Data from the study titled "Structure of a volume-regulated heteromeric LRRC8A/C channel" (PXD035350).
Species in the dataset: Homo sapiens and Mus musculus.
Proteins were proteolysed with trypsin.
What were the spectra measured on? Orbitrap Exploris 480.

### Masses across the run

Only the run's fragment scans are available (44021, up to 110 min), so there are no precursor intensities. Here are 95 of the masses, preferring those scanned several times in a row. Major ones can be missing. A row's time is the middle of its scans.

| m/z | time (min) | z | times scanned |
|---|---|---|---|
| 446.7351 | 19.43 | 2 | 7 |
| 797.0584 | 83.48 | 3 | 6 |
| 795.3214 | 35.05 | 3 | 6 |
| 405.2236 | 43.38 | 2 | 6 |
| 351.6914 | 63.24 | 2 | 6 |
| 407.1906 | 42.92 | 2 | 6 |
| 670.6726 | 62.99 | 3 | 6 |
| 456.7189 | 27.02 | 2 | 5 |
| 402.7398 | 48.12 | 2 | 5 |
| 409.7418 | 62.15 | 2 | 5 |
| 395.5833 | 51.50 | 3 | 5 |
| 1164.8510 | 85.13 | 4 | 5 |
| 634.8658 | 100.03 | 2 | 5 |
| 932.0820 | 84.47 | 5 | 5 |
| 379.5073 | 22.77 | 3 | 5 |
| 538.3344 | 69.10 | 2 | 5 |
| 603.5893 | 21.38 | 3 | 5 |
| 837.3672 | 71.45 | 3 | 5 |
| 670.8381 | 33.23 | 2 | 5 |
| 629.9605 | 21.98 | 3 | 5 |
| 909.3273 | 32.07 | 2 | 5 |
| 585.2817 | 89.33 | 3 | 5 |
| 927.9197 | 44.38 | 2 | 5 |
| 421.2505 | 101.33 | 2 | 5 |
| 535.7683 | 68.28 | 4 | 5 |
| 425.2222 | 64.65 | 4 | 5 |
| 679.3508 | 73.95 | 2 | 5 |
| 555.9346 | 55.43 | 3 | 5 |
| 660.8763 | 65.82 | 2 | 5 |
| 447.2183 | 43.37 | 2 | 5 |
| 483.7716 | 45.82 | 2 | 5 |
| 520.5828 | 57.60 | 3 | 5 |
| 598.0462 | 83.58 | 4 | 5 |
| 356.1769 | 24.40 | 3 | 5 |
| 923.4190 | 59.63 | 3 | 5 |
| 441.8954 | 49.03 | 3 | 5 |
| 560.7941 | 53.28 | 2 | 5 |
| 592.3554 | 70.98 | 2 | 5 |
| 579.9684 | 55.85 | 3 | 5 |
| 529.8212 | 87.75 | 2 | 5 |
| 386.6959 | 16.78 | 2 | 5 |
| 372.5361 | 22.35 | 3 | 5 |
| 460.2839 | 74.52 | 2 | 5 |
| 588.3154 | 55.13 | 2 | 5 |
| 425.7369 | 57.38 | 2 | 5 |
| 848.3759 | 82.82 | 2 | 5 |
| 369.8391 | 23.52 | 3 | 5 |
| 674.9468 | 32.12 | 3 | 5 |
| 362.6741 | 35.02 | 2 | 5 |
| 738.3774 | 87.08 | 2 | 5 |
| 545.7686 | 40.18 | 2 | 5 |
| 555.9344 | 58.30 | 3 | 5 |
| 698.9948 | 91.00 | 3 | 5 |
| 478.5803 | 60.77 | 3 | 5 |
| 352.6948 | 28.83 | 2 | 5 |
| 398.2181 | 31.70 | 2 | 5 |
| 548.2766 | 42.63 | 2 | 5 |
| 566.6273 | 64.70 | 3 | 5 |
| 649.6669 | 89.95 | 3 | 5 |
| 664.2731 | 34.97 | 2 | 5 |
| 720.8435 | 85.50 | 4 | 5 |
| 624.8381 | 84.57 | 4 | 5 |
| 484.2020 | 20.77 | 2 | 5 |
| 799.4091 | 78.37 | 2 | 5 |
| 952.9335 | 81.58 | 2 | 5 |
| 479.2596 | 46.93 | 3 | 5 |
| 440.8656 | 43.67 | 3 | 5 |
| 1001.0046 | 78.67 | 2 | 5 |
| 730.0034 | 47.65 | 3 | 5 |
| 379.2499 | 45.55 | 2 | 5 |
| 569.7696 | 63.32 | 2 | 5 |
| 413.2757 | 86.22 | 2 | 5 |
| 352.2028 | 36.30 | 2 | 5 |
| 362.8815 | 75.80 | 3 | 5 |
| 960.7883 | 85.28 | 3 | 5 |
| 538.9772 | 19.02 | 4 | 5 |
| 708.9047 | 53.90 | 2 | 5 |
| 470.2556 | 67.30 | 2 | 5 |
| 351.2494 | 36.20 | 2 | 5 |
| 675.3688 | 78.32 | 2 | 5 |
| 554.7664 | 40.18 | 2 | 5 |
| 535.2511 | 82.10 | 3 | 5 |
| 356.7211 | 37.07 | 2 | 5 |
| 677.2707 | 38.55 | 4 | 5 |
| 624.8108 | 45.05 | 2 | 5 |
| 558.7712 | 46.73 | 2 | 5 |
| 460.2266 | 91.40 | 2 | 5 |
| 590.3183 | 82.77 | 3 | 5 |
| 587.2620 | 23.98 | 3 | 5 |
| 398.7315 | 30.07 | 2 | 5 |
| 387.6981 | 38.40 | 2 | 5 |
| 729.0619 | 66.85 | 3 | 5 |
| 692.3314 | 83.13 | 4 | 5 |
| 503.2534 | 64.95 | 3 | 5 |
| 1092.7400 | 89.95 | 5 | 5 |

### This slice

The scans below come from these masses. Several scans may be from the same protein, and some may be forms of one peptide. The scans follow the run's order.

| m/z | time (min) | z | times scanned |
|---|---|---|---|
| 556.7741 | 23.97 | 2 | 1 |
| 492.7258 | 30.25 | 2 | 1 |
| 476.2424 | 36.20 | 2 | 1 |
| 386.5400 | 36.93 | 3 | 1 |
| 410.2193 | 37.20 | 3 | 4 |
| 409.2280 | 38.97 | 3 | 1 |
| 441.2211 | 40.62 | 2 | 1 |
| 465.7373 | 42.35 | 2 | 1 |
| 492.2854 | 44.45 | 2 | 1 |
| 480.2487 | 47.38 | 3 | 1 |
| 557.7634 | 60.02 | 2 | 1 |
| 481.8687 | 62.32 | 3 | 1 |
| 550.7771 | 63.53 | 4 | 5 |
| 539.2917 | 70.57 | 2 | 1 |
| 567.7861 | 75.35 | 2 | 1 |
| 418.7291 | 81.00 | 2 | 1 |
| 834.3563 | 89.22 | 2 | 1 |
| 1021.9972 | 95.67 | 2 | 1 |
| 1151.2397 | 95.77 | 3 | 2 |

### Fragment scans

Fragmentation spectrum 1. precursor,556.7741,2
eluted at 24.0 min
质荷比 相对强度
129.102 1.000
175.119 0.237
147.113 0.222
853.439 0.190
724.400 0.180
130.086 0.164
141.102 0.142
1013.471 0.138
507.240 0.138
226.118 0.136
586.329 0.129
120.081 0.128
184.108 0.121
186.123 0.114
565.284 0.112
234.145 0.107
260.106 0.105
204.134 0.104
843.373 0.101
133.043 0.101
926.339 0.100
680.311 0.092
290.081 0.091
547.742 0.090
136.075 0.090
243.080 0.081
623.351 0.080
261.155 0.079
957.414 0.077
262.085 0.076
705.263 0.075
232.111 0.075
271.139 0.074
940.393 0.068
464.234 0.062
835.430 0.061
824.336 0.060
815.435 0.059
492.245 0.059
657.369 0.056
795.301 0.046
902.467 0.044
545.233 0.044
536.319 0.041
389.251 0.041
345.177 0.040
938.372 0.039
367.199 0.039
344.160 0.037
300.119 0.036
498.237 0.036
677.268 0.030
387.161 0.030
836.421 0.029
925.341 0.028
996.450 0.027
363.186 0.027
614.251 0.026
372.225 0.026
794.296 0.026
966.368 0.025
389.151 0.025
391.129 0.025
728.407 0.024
Proposed peptide: VC[Carbamidomethyl]ETSFNKK
Estimated probability: 99%
Source protein: Nuclear pore complex protein Nup85 (NUP85, Q9BW27)
Annotation: y1 (147.113) | y3 (389.251) | y4 (536.319) | y5 (623.351) | y6 (724.400) | y7 (853.439) | y8 (1013.471) | y8++ (507.240) | b2 (260.106) | b3 (389.151) | y1-H2O (129.102) | y1-NH3 (130.086) | y3-NH3 (372.225) | y7-H2O (835.430) | y7-NH3 (836.421) | y8-NH3 (996.450) | y8-H2O++ (498.237) | a2 (232.111) | C[Carbamidomethyl]ET internal (391.129) | immonium F (120.081) | immonium C(cam) (133.043)

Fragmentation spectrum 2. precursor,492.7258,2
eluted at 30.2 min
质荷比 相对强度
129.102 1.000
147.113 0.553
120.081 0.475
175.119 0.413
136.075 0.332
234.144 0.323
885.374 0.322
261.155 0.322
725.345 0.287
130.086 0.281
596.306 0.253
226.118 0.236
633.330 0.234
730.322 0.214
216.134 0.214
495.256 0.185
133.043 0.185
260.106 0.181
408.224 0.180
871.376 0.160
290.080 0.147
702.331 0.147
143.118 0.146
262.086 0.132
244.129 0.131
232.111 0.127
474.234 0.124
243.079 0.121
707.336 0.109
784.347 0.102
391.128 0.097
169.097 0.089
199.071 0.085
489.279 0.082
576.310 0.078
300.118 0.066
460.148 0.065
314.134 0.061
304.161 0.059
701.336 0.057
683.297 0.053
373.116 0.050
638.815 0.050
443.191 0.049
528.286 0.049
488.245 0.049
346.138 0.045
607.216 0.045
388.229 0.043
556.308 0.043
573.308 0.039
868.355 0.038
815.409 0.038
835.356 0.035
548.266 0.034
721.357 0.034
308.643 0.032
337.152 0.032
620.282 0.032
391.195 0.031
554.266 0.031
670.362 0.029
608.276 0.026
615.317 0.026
Relative to scan 1, the neutral mass is about 128.10 Da lighter. Recurring here: scan 1's b2 and y1. Moved by the same mass: scan 1's y3 to 261.155 (y2 here), y4 to 408.224 (y3 here), y5 to 495.256 (y4 here), y6 to 596.306 (y5 here), y7 to 725.345 (y6 here).
Proposed peptide: VC[Carbamidomethyl]ETSFNK
Estimated probability: 99%
Source protein: Nuclear pore complex protein Nup85 (NUP85, Q9BW27)
Annotation: y1 (147.113) | y2 (261.155) | y3 (408.224) | y4 (495.256) | y5 (596.306) | y6 (725.345) | y7 (885.374) | y7++ (443.191) | b2 (260.106) | y1-H2O (129.102) | y1-NH3 (130.086) | y2-NH3 (244.129) | y3-NH3 (391.195) | y6-H2O (707.336) | y7-NH3 (868.355) | a2 (232.111) | C[Carbamidomethyl]ET-H2O internal (373.116) | C[Carbamidomethyl]ET internal (391.128) | immonium F (120.081) | immonium C(cam) (133.043)

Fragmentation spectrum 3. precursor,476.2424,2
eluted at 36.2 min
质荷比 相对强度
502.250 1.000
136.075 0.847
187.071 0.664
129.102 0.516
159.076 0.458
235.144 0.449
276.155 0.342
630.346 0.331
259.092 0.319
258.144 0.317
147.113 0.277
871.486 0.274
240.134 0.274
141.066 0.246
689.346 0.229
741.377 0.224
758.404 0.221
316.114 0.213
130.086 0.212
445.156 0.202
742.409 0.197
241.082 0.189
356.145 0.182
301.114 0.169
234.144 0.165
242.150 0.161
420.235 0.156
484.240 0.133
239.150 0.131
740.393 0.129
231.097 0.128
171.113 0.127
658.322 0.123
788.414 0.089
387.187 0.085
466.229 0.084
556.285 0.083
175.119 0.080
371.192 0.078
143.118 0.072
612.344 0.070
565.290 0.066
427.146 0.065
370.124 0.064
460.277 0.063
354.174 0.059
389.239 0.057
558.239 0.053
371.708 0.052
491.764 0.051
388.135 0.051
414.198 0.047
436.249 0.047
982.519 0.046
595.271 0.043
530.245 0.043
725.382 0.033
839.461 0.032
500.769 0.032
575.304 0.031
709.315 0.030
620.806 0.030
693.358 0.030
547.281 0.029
Proposed peptide: YVNDALEK
Estimated probability: 99%
Source protein: RNA-splicing ligase RtcB homolog (RTCB, Q9Y3I0)
Annotation: y1 (147.113) | y2 (276.155) | y3 (389.239) | y4 (460.277) | y5 (575.304) | y6 (689.346) | y7 (788.414) | y1-H2O (129.102) | y1-NH3 (130.086) | y2-H2O (258.144) | b6-H2O (658.322) | a2 (235.144) | NDA internal (301.114) | NDAL internal (414.198) | immonium Y (136.075)

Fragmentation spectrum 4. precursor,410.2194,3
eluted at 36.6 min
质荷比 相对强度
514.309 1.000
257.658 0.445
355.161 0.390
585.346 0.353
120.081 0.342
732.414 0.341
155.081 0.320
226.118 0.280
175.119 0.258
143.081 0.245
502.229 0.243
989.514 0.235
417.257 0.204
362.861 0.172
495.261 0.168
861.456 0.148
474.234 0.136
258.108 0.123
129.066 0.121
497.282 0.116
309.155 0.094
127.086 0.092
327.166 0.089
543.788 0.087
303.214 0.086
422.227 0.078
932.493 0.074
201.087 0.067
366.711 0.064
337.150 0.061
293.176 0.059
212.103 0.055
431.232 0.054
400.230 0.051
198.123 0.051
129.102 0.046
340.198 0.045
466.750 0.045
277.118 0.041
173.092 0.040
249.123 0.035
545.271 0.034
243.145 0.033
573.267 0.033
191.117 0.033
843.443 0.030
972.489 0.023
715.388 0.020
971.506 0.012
Proposed peptide: AAPGAEFAPNKR
Estimated probability: 99%
Source protein: Non-POU domain-containing octamer-binding protein (NONO, Q15233)
Annotation: y1 (175.119) | y2 (303.214) | y3 (417.257) | y4 (514.309) | y4++ (257.658) | y5 (585.346) | y5++ (293.176) | y6 (732.414) | y6++ (366.711) | y7 (861.456) | y7++ (431.232) | y8 (932.493) | y8++ (466.750) | y9 (989.514) | y9++ (495.261) | y10++ (543.788) | y10+++ (362.861) | b2 (143.081) | y3-NH3 (400.230) | y4-NH3 (497.282) | y6-NH3 (715.388) | y7-H2O (843.443) | y7-H2O++ (422.227) | y9-H2O (971.506) | y9-NH3 (972.489) | PG-CO internal (127.086) | GA internal (129.066) | PG internal (155.081) | AE-CO internal (173.092) | AE internal (201.087) | PN internal (212.103) | APG internal (226.118) | NK internal (243.145) | EF-CO internal (249.123) | GAE internal (258.108) | EF internal (277.118) | PNK internal (340.198) | PGAE internal (355.161) | PGAEF internal (502.229) | PGAEFA internal (573.267) | immonium F (120.081)

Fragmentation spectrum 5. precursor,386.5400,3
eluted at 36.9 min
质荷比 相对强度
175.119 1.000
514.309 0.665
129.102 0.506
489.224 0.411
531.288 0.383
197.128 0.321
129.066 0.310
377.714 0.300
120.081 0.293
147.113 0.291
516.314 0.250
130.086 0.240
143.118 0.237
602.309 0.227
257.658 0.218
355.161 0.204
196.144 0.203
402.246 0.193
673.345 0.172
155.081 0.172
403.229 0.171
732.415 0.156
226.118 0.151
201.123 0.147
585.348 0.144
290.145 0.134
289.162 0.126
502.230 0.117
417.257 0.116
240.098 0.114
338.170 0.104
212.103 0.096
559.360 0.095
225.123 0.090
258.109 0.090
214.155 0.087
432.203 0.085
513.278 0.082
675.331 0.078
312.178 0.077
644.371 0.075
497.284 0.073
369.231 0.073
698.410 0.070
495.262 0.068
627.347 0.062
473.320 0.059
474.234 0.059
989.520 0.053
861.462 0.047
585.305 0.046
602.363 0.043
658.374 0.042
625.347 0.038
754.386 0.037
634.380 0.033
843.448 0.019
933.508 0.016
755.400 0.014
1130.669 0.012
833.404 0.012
Against scan 4, the neutral mass is about 71.04 Da lighter. The peaks in common include scan 4's y3, y4, y4++, y5, y6, y7, y9 and y9++.
Proposed peptide: APGAEFAPNKR
Estimated probability: 99%
Source protein: Non-POU domain-containing octamer-binding protein (NONO, Q15233)
Annotation: y1 (175.119) | y3 (417.257) | y4 (514.309) | y4++ (257.658) | y5 (585.348) | y6 (732.415) | y7 (861.462) | y9 (989.520) | y9++ (495.262) | b3 (226.118) | y4-NH3 (497.284) | y7-H2O (843.448) | GAE-H2O internal (240.098) | GAE internal (258.109) | PGAE internal (355.161) | PGAEF internal (502.230) | immonium F (120.081)

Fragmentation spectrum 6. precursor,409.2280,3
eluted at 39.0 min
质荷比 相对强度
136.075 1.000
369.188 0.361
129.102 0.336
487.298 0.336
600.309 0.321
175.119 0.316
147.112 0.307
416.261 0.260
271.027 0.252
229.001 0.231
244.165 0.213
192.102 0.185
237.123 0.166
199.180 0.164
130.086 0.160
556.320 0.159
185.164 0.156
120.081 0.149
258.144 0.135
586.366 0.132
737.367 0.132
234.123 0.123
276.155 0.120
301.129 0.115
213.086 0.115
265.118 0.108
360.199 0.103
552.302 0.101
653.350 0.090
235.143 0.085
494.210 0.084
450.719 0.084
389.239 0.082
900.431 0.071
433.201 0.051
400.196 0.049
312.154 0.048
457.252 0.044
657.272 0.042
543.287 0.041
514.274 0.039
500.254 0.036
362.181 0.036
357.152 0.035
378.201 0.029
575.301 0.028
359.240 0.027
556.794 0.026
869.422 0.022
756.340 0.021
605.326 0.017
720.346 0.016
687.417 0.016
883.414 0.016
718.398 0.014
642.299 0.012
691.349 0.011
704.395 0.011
Proposed peptide: ILVYHGANNPK
Estimated probability: 99%
Source protein: Tetratricopeptide repeat protein 13 (TTC13, Q8NBP0)
Annotation: y1 (147.112) | y2 (244.165) | y5 (543.287) | y6 (600.309) | y7 (737.367) | y7++ (369.188) | y8 (900.431) | y8++ (450.719) | y9++ (500.254) | y10++ (556.794) | y1-H2O (129.102) | y1-NH3 (130.086) | y7-NH3 (720.346) | a2 (199.180) | GANN internal (357.152) | VYH internal (400.196) | immonium Y (136.075)

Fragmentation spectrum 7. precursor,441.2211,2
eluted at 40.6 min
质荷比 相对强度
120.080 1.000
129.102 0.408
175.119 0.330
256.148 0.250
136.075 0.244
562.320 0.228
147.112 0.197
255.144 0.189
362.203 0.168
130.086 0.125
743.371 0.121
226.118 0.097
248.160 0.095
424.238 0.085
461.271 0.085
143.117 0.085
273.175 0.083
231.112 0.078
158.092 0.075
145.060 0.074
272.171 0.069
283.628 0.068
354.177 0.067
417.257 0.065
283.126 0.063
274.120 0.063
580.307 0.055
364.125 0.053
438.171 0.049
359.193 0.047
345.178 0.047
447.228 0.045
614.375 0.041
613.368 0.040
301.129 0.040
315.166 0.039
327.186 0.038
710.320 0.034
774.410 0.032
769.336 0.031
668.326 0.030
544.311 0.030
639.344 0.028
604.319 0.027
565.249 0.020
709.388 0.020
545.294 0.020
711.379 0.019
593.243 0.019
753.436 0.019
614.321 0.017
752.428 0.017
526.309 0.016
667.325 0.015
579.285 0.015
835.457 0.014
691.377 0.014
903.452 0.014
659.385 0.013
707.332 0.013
Proposed peptide: DGFTVNTK
Estimated probability: 99%
Source protein: Tetratricopeptide repeat protein 13 (TTC13, Q8NBP0)
Annotation: y1 (147.112) | y2 (248.160) | y3 (362.203) | y4 (461.271) | y5 (562.320) | y6 (709.388) | y1-H2O (129.102) | y1-NH3 (130.086) | y3-NH3 (345.178) | y5-H2O (544.311) | y5-NH3 (545.294) | y6-H2O (691.377) | a2 (145.060) | TVN internal (315.166) | immonium F (120.080)

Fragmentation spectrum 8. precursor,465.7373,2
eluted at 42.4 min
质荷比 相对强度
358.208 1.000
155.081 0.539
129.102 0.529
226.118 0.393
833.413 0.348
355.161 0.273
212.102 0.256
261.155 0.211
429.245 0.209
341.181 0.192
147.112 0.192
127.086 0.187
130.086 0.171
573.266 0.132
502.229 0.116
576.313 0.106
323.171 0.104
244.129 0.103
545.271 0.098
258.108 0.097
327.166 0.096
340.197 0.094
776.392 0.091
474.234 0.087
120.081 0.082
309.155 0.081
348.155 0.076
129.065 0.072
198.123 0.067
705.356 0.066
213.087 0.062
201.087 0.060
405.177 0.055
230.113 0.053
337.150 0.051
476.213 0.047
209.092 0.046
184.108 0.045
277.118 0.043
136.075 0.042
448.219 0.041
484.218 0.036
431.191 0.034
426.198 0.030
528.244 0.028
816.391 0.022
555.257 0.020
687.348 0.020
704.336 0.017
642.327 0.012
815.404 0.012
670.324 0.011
Proposed peptide: PGAEFAPNK
Estimated probability: 99%
Source protein: Non-POU domain-containing octamer-binding protein (NONO, Q15233)
Annotation: y1 (147.112) | y2 (261.155) | y3 (358.208) | y4 (429.245) | y5 (576.313) | y6 (705.356) | y7 (776.392) | y8 (833.413) | b2 (155.081) | b3 (226.118) | b4 (355.161) | b5 (502.229) | b6 (573.266) | b7 (670.324) | y1-H2O (129.102) | y1-NH3 (130.086) | y2-NH3 (244.129) | y3-H2O (340.197) | y3-NH3 (341.181) | y6-H2O (687.348) | y8-H2O (815.404) | y8-NH3 (816.391) | b4-H2O (337.150) | b5-H2O (484.218) | b6-H2O (555.257) | a2 (127.086) | a3 (198.123) | a4 (327.166) | a5 (474.234) | a6 (545.271) | a7 (642.327) | GA internal (129.065) | PN-CO internal (184.108) | AE internal (201.087) | PN internal (212.102) | GAE internal (258.108) | EF internal (277.118) | AEF internal (348.155) | GAEF internal (405.177) | immonium F (120.081)

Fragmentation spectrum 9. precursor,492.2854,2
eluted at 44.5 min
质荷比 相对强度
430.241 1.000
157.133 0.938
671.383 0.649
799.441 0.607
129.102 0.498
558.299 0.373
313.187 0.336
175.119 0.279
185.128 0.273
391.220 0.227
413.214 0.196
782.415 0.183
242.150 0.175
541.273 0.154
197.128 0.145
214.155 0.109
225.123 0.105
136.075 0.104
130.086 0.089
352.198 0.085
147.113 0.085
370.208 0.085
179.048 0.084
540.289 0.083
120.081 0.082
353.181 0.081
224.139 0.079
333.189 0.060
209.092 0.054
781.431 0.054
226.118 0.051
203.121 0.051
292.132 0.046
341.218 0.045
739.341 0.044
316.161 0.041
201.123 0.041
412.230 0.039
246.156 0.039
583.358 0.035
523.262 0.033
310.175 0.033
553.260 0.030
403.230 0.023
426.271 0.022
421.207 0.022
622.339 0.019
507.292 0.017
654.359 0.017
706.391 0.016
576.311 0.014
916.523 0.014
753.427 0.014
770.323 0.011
Proposed peptide: AIQLQPSAR
Estimated probability: 99%
Source protein: Tetratricopeptide repeat protein 13 (TTC13, Q8NBP0)
Annotation: y1 (175.119) | y2 (246.156) | y3 (333.189) | y4 (430.241) | y5 (558.299) | y6 (671.383) | y7 (799.441) | b2 (185.128) | b3 (313.187) | b4 (426.271) | y3-NH3 (316.161) | y4-H2O (412.230) | y4-NH3 (413.214) | y5-H2O (540.289) | y5-NH3 (541.273) | y6-NH3 (654.359) | y7-H2O (781.431) | y7-NH3 (782.415) | y7-H2O++ (391.220) | a2 (157.133) | IQ-CO internal (214.155) | QP internal (226.118) | IQ internal (242.150) | QLQ internal (370.208)

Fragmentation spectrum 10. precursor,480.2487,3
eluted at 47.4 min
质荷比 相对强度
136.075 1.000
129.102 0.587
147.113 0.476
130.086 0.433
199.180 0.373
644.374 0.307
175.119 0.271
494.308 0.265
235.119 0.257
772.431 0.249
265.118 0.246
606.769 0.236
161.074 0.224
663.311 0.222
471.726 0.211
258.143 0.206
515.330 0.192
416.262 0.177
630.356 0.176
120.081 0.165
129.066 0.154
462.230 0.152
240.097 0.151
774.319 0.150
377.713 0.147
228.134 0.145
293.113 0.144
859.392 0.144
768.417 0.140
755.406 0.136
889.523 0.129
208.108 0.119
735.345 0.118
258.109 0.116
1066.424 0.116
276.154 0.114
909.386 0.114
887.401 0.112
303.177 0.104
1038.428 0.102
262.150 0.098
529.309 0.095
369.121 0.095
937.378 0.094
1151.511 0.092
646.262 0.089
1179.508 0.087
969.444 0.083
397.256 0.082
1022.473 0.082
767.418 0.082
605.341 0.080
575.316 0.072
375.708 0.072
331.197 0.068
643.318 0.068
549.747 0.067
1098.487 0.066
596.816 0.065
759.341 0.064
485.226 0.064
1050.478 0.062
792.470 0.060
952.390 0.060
Proposed peptide: YEEQPGLQPHIK
Estimated probability: 99%
Source protein: Tetratricopeptide repeat protein 13 (TTC13, Q8NBP0)
Annotation: y1 (147.113) | y3 (397.256) | y4 (494.308) | y7 (792.470) | y8 (889.523) | b2 (293.113) | y1-H2O (129.102) | y1-NH3 (130.086) | y5-NH3 (605.341) | y5-NH3++ (303.177) | a2 (265.118) | immonium Y (136.075)

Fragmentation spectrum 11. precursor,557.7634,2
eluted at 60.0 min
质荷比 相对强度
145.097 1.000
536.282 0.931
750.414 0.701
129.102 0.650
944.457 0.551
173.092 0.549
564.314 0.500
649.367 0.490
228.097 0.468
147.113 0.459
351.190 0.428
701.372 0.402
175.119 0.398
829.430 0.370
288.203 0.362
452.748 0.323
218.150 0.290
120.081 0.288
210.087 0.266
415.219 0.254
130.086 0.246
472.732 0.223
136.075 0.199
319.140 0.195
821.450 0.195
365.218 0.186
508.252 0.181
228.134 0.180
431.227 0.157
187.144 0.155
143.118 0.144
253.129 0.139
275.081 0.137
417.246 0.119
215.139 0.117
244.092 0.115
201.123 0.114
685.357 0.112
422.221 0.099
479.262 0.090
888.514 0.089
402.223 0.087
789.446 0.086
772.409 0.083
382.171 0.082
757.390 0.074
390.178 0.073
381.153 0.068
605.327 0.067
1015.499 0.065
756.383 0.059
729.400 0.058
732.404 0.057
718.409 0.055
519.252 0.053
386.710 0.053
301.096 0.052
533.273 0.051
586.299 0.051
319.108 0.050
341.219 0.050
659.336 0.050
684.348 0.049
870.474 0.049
Proposed peptide: unassigned

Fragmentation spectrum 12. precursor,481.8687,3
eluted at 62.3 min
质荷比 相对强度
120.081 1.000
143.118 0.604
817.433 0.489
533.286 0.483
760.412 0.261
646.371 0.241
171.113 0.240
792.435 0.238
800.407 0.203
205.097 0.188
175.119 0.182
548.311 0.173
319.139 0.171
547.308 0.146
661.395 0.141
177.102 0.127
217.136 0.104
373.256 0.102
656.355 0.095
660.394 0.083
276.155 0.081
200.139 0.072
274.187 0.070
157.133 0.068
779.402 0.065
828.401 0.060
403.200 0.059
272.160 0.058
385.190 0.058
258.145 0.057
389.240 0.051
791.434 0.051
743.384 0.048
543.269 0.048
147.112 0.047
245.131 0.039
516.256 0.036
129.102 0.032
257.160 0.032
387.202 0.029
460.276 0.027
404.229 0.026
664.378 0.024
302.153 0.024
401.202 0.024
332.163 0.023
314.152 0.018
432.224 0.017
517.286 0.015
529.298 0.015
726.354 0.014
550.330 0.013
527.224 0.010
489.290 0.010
Proposed peptide: not identified
Some peaks fit a peptide that may have been co-isolated: FGNIC[Carbamidomethyl]VVR, charge 2, m/z 482.75; its peaks: y1 (175.119) | b2 (205.097) | y2 (274.187) | b3 (319.139) | y3 (373.256) | b4 (432.224) | y4 (533.286) | y5 (646.371) | y6 (760.412) | y7 (817.433)

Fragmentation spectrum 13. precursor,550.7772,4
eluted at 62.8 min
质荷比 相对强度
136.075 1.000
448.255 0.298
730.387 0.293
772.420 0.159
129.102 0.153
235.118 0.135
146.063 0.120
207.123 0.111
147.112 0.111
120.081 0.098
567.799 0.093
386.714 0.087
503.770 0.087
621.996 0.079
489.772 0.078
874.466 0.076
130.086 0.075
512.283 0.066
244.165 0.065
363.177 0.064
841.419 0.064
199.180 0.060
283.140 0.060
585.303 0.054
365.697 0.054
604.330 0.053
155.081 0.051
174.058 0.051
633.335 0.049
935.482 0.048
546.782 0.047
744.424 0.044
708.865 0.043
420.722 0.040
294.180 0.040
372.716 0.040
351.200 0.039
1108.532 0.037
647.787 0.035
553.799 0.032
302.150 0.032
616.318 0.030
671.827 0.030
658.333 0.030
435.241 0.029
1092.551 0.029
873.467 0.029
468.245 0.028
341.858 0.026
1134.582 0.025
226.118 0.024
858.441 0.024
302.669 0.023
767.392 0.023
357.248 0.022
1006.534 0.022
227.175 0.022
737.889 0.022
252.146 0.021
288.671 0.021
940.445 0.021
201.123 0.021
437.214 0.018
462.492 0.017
Proposed peptide: unidentified

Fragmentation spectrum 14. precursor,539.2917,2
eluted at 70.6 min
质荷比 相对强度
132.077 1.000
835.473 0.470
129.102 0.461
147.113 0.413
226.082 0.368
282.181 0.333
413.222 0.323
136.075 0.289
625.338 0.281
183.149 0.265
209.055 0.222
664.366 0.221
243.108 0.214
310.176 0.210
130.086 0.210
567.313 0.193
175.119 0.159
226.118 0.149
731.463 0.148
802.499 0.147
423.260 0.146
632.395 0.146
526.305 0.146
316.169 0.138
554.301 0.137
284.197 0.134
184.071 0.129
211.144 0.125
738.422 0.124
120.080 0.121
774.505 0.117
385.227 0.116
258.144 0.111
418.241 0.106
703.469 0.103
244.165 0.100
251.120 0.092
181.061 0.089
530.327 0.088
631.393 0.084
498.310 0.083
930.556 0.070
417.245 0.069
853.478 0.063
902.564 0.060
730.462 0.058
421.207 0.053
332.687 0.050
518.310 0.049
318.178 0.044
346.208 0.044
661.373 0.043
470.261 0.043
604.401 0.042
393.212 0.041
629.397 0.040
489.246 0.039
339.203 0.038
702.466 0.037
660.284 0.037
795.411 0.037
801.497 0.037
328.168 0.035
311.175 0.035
Proposed peptide: NQPIAMLYK
Estimated probability: 99%
Source protein: Tetratricopeptide repeat protein 13 (TTC13, Q8NBP0)
Annotation: y1 (147.113) | y2 (310.176) | y3 (423.260) | y4 (554.301) | y5 (625.338) | y6 (738.422) | y7 (835.473) | y7++ (418.241) | b2 (243.108) | y1-H2O (129.102) | y1-NH3 (130.086) | b2-NH3 (226.082) | PIA internal (282.181) | IAM internal (316.169) | QPI internal (339.203) | PIAM internal (413.222) | PIAML internal (526.305) | immonium Y (136.075)

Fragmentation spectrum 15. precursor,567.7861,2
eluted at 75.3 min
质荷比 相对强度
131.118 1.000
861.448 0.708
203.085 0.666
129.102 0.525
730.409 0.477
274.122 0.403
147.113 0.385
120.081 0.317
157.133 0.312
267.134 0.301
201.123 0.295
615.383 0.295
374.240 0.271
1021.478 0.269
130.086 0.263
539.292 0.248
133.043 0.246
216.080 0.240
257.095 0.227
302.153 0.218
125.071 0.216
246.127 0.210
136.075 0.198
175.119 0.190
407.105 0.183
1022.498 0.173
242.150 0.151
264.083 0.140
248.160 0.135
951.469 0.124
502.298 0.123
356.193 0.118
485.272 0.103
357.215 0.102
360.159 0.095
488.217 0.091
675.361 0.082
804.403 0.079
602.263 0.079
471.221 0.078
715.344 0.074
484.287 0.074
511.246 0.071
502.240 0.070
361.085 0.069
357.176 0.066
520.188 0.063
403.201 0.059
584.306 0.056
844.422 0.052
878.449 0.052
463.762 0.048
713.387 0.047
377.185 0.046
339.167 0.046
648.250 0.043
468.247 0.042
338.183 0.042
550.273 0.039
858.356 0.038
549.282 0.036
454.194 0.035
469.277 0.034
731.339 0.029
Proposed peptide: LC[Carbamidomethyl]MDLQNLK
Estimated probability: 99%
Source protein: Adenylosuccinate lyase (ADSL, P30566)
Annotation: y1 (147.113) | y3 (374.240) | y4 (502.298) | y5 (615.383) | y6 (730.409) | y7 (861.448) | y8 (1021.478) | y8++ (511.246) | b2 (274.122) | b4 (520.188) | y1-H2O (129.102) | y1-NH3 (130.086) | y3-NH3 (357.215) | y4-H2O (484.287) | y4-NH3 (485.272) | y6-NH3 (713.387) | y7-NH3 (844.422) | y8-H2O++ (502.240) | b7-NH3 (858.356) | a2 (246.127) | LQN internal (356.193) | DLQ internal (357.176) | MDL internal (360.159) | C[Carbamidomethyl]MD internal (407.105) | LQNL internal (469.277) | DLQN internal (471.221) | MDLQ internal (488.217) | immonium C(cam) (133.043)

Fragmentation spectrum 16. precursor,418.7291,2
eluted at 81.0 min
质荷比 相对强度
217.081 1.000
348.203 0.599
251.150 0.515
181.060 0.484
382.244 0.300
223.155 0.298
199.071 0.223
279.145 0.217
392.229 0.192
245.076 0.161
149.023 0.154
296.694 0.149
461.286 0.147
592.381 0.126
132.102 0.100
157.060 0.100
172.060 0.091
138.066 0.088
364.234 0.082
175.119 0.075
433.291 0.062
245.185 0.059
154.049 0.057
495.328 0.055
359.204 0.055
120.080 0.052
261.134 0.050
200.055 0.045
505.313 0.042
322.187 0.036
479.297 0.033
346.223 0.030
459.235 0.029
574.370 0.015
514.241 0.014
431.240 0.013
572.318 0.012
Proposed peptide: unassigned

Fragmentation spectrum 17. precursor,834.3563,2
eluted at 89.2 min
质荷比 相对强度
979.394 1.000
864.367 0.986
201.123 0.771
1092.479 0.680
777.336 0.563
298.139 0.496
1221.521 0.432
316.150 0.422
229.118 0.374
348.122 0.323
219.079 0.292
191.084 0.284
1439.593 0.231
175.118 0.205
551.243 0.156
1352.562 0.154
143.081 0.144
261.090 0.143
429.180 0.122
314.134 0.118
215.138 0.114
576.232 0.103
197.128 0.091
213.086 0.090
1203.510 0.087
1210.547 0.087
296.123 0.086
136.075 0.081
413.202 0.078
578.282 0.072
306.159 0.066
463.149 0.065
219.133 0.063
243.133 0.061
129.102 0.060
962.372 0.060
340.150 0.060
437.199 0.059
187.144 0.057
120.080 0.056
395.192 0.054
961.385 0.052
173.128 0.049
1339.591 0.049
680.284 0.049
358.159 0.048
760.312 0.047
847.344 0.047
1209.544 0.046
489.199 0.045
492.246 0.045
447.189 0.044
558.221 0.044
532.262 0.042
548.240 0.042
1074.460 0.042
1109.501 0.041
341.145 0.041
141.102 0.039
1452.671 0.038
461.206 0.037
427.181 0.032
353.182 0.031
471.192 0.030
Proposed peptide: DISMEIDSPENMMR
Estimated probability: 99%
Source protein: Coiled-coil domain-containing protein 6 (CCDC6, Q16204)
Annotation: y1 (175.118) | y2 (306.159) | y3 (437.199) | y4 (551.243) | y5 (680.284) | y6 (777.336) | y7 (864.367) | y8 (979.394) | y9 (1092.479) | y10 (1221.521) | y11 (1352.562) | y12 (1439.593) | b2 (229.118) | b3 (316.150) | b4 (447.189) | b5 (576.232) | y6-NH3 (760.312) | y7-NH3 (847.344) | y8-H2O (961.385) | y8-NH3 (962.372) | y9-H2O (1074.460) | y10-H2O (1203.510) | b3-H2O (298.139) | b4-H2O (429.180) | b5-H2O (558.221) | a2 (201.123) | a5 (548.240) | SM-CO internal (191.084) | EI-CO internal (215.138) | SM internal (219.079) | EI internal (243.133) | ME internal (261.090) | SPE-H2O internal (296.123) | SPE internal (314.134) | EID-H2O internal (340.150) | PEN internal (341.145) | SME internal (348.122) | EID internal (358.159) | IDSP internal (413.202) | ISME internal (461.206) | MEID internal (489.199)

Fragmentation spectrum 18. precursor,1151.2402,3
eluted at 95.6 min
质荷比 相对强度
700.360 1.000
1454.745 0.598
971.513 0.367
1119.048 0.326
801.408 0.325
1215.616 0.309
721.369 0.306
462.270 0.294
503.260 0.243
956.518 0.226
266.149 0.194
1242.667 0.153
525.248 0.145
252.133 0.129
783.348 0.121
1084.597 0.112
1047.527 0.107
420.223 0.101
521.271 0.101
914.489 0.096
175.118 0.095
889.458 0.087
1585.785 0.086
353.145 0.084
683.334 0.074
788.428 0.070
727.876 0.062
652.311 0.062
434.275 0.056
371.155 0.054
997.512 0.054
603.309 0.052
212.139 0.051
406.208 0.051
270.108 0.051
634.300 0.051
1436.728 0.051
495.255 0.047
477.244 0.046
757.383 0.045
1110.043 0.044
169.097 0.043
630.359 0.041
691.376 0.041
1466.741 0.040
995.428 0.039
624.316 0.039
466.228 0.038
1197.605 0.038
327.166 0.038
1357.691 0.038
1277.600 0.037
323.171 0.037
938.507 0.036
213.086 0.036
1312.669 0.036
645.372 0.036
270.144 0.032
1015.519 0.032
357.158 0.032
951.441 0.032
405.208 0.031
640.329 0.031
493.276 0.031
Proposed peptide: GAMPPAPVPAGTPAPPGPATMMPDGTLGLTPPTTER
Estimated probability: 99%
Source protein: Non-POU domain-containing octamer-binding protein (NONO, Q15233)
Annotation: y1 (175.118) | y3 (405.208) | y5 (603.309) | y6 (700.360) | y7 (801.408) | y8 (914.489) | y9 (971.513) | y10 (1084.597) | y12 (1242.667) | y13 (1357.691) | y14 (1454.745) | y14++ (727.876) | y15 (1585.785) | y22++ (1119.048) | b4 (357.158) | b6 (525.248) | b8 (721.369) | b10 (889.458) | b12 (1047.527) | b14 (1215.616) | b15 (1312.669) | b17 (1466.741) | y6-NH3 (683.334) | y14-H2O (1436.728) | y22-H2O++ (1110.043) | b14-H2O (1197.605) | PA internal (169.097) | PD internal (213.086) | PPG internal (252.133) | PPA internal (266.149) | PDG internal (270.108) | TPA internal (270.144) | APPG internal (323.171) | PAGT internal (327.166) | PDGT internal (371.155) | PAPPG internal (420.223) | PPAPV internal (462.270) | PAGTPA internal (495.255) | PPGPAT internal (521.271)

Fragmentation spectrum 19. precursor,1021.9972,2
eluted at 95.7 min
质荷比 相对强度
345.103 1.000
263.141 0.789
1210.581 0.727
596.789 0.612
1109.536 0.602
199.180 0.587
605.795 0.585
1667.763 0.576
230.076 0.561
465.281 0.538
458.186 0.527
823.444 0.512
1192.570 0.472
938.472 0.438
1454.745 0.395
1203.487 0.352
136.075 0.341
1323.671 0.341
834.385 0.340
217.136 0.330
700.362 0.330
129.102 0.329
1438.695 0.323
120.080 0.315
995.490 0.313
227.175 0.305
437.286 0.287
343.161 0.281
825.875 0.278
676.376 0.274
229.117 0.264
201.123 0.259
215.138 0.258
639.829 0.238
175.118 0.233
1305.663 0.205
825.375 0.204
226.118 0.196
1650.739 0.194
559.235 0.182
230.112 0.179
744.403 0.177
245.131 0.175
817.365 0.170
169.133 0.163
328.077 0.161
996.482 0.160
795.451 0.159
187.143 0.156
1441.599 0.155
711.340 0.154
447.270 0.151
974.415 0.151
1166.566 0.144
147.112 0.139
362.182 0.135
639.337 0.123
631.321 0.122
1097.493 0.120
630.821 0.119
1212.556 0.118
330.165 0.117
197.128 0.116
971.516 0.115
Compared with scan 18, this peptide measures about 1408.72 Da lighter. The peaks in common include scan 18's y1, y6, y9 and y14.
Proposed peptide: GPATMMPDGTLGLTPPTTER
Estimated probability: 60%
Source protein: Non-POU domain-containing octamer-binding protein (NONO, Q15233), if the peptide is right
Annotation: y1 (175.118) | y6 (700.362) | y9 (971.516) | y14 (1454.745) | b3 (226.118)

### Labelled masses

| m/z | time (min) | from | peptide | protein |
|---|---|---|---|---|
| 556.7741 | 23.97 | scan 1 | VC[Carbamidomethyl]ETSFNKK | NUP85 |
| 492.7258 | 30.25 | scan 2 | VC[Carbamidomethyl]ETSFNK | NUP85 |
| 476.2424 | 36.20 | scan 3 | YVNDALEK | RTCB |
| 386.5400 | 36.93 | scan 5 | APGAEFAPNKR | NONO |
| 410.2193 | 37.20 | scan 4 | AAPGAEFAPNKR | NONO |
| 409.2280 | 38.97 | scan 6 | ILVYHGANNPK | TTC13 |
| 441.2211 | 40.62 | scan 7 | DGFTVNTK | TTC13 |
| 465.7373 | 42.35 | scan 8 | PGAEFAPNK | NONO |
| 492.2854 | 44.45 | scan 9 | AIQLQPSAR | TTC13 |
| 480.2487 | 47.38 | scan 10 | YEEQPGLQPHIK | TTC13 |
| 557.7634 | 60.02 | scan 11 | unassigned | - |
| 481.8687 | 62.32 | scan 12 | unassigned | - |
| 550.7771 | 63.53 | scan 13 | unassigned | - |
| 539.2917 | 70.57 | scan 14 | NQPIAMLYK | TTC13 |
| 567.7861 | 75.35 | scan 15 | LC[Carbamidomethyl]MDLQNLK | ADSL |
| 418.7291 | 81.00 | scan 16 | unassigned | - |
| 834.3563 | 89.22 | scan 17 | DISMEIDSPENMMR | CCDC6 |
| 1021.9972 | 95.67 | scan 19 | GPATMMPDGTLGLTPPTTER (uncertain) | NONO, if the peptide is right |
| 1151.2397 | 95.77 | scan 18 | GAMPPAPVPAGTPAPPGPATMMPDGTLGLTPPTTER | NONO |

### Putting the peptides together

- Scans 1 and 2: 2 peptides of Nuclear pore complex protein Nup85 (NUP85, Q9BW27). These scans cover residues 34-42 of its 656 residues.
- Scans 4, 5, 8 and 18: 4 peptides of Non-POU domain-containing octamer-binding protein (NONO, Q15233). These scans cover residues 399-434 and 457-468 of its 471 residues. Scan 19 may belong here too.
- Scans 6, 7, 9, 10 and 14: 5 peptides of Tetratricopeptide repeat protein 13 (TTC13, Q8NBP0). These scans cover residues 242-250, 281-289, 475-486, 628-638 and 669-676 of its 860 residues.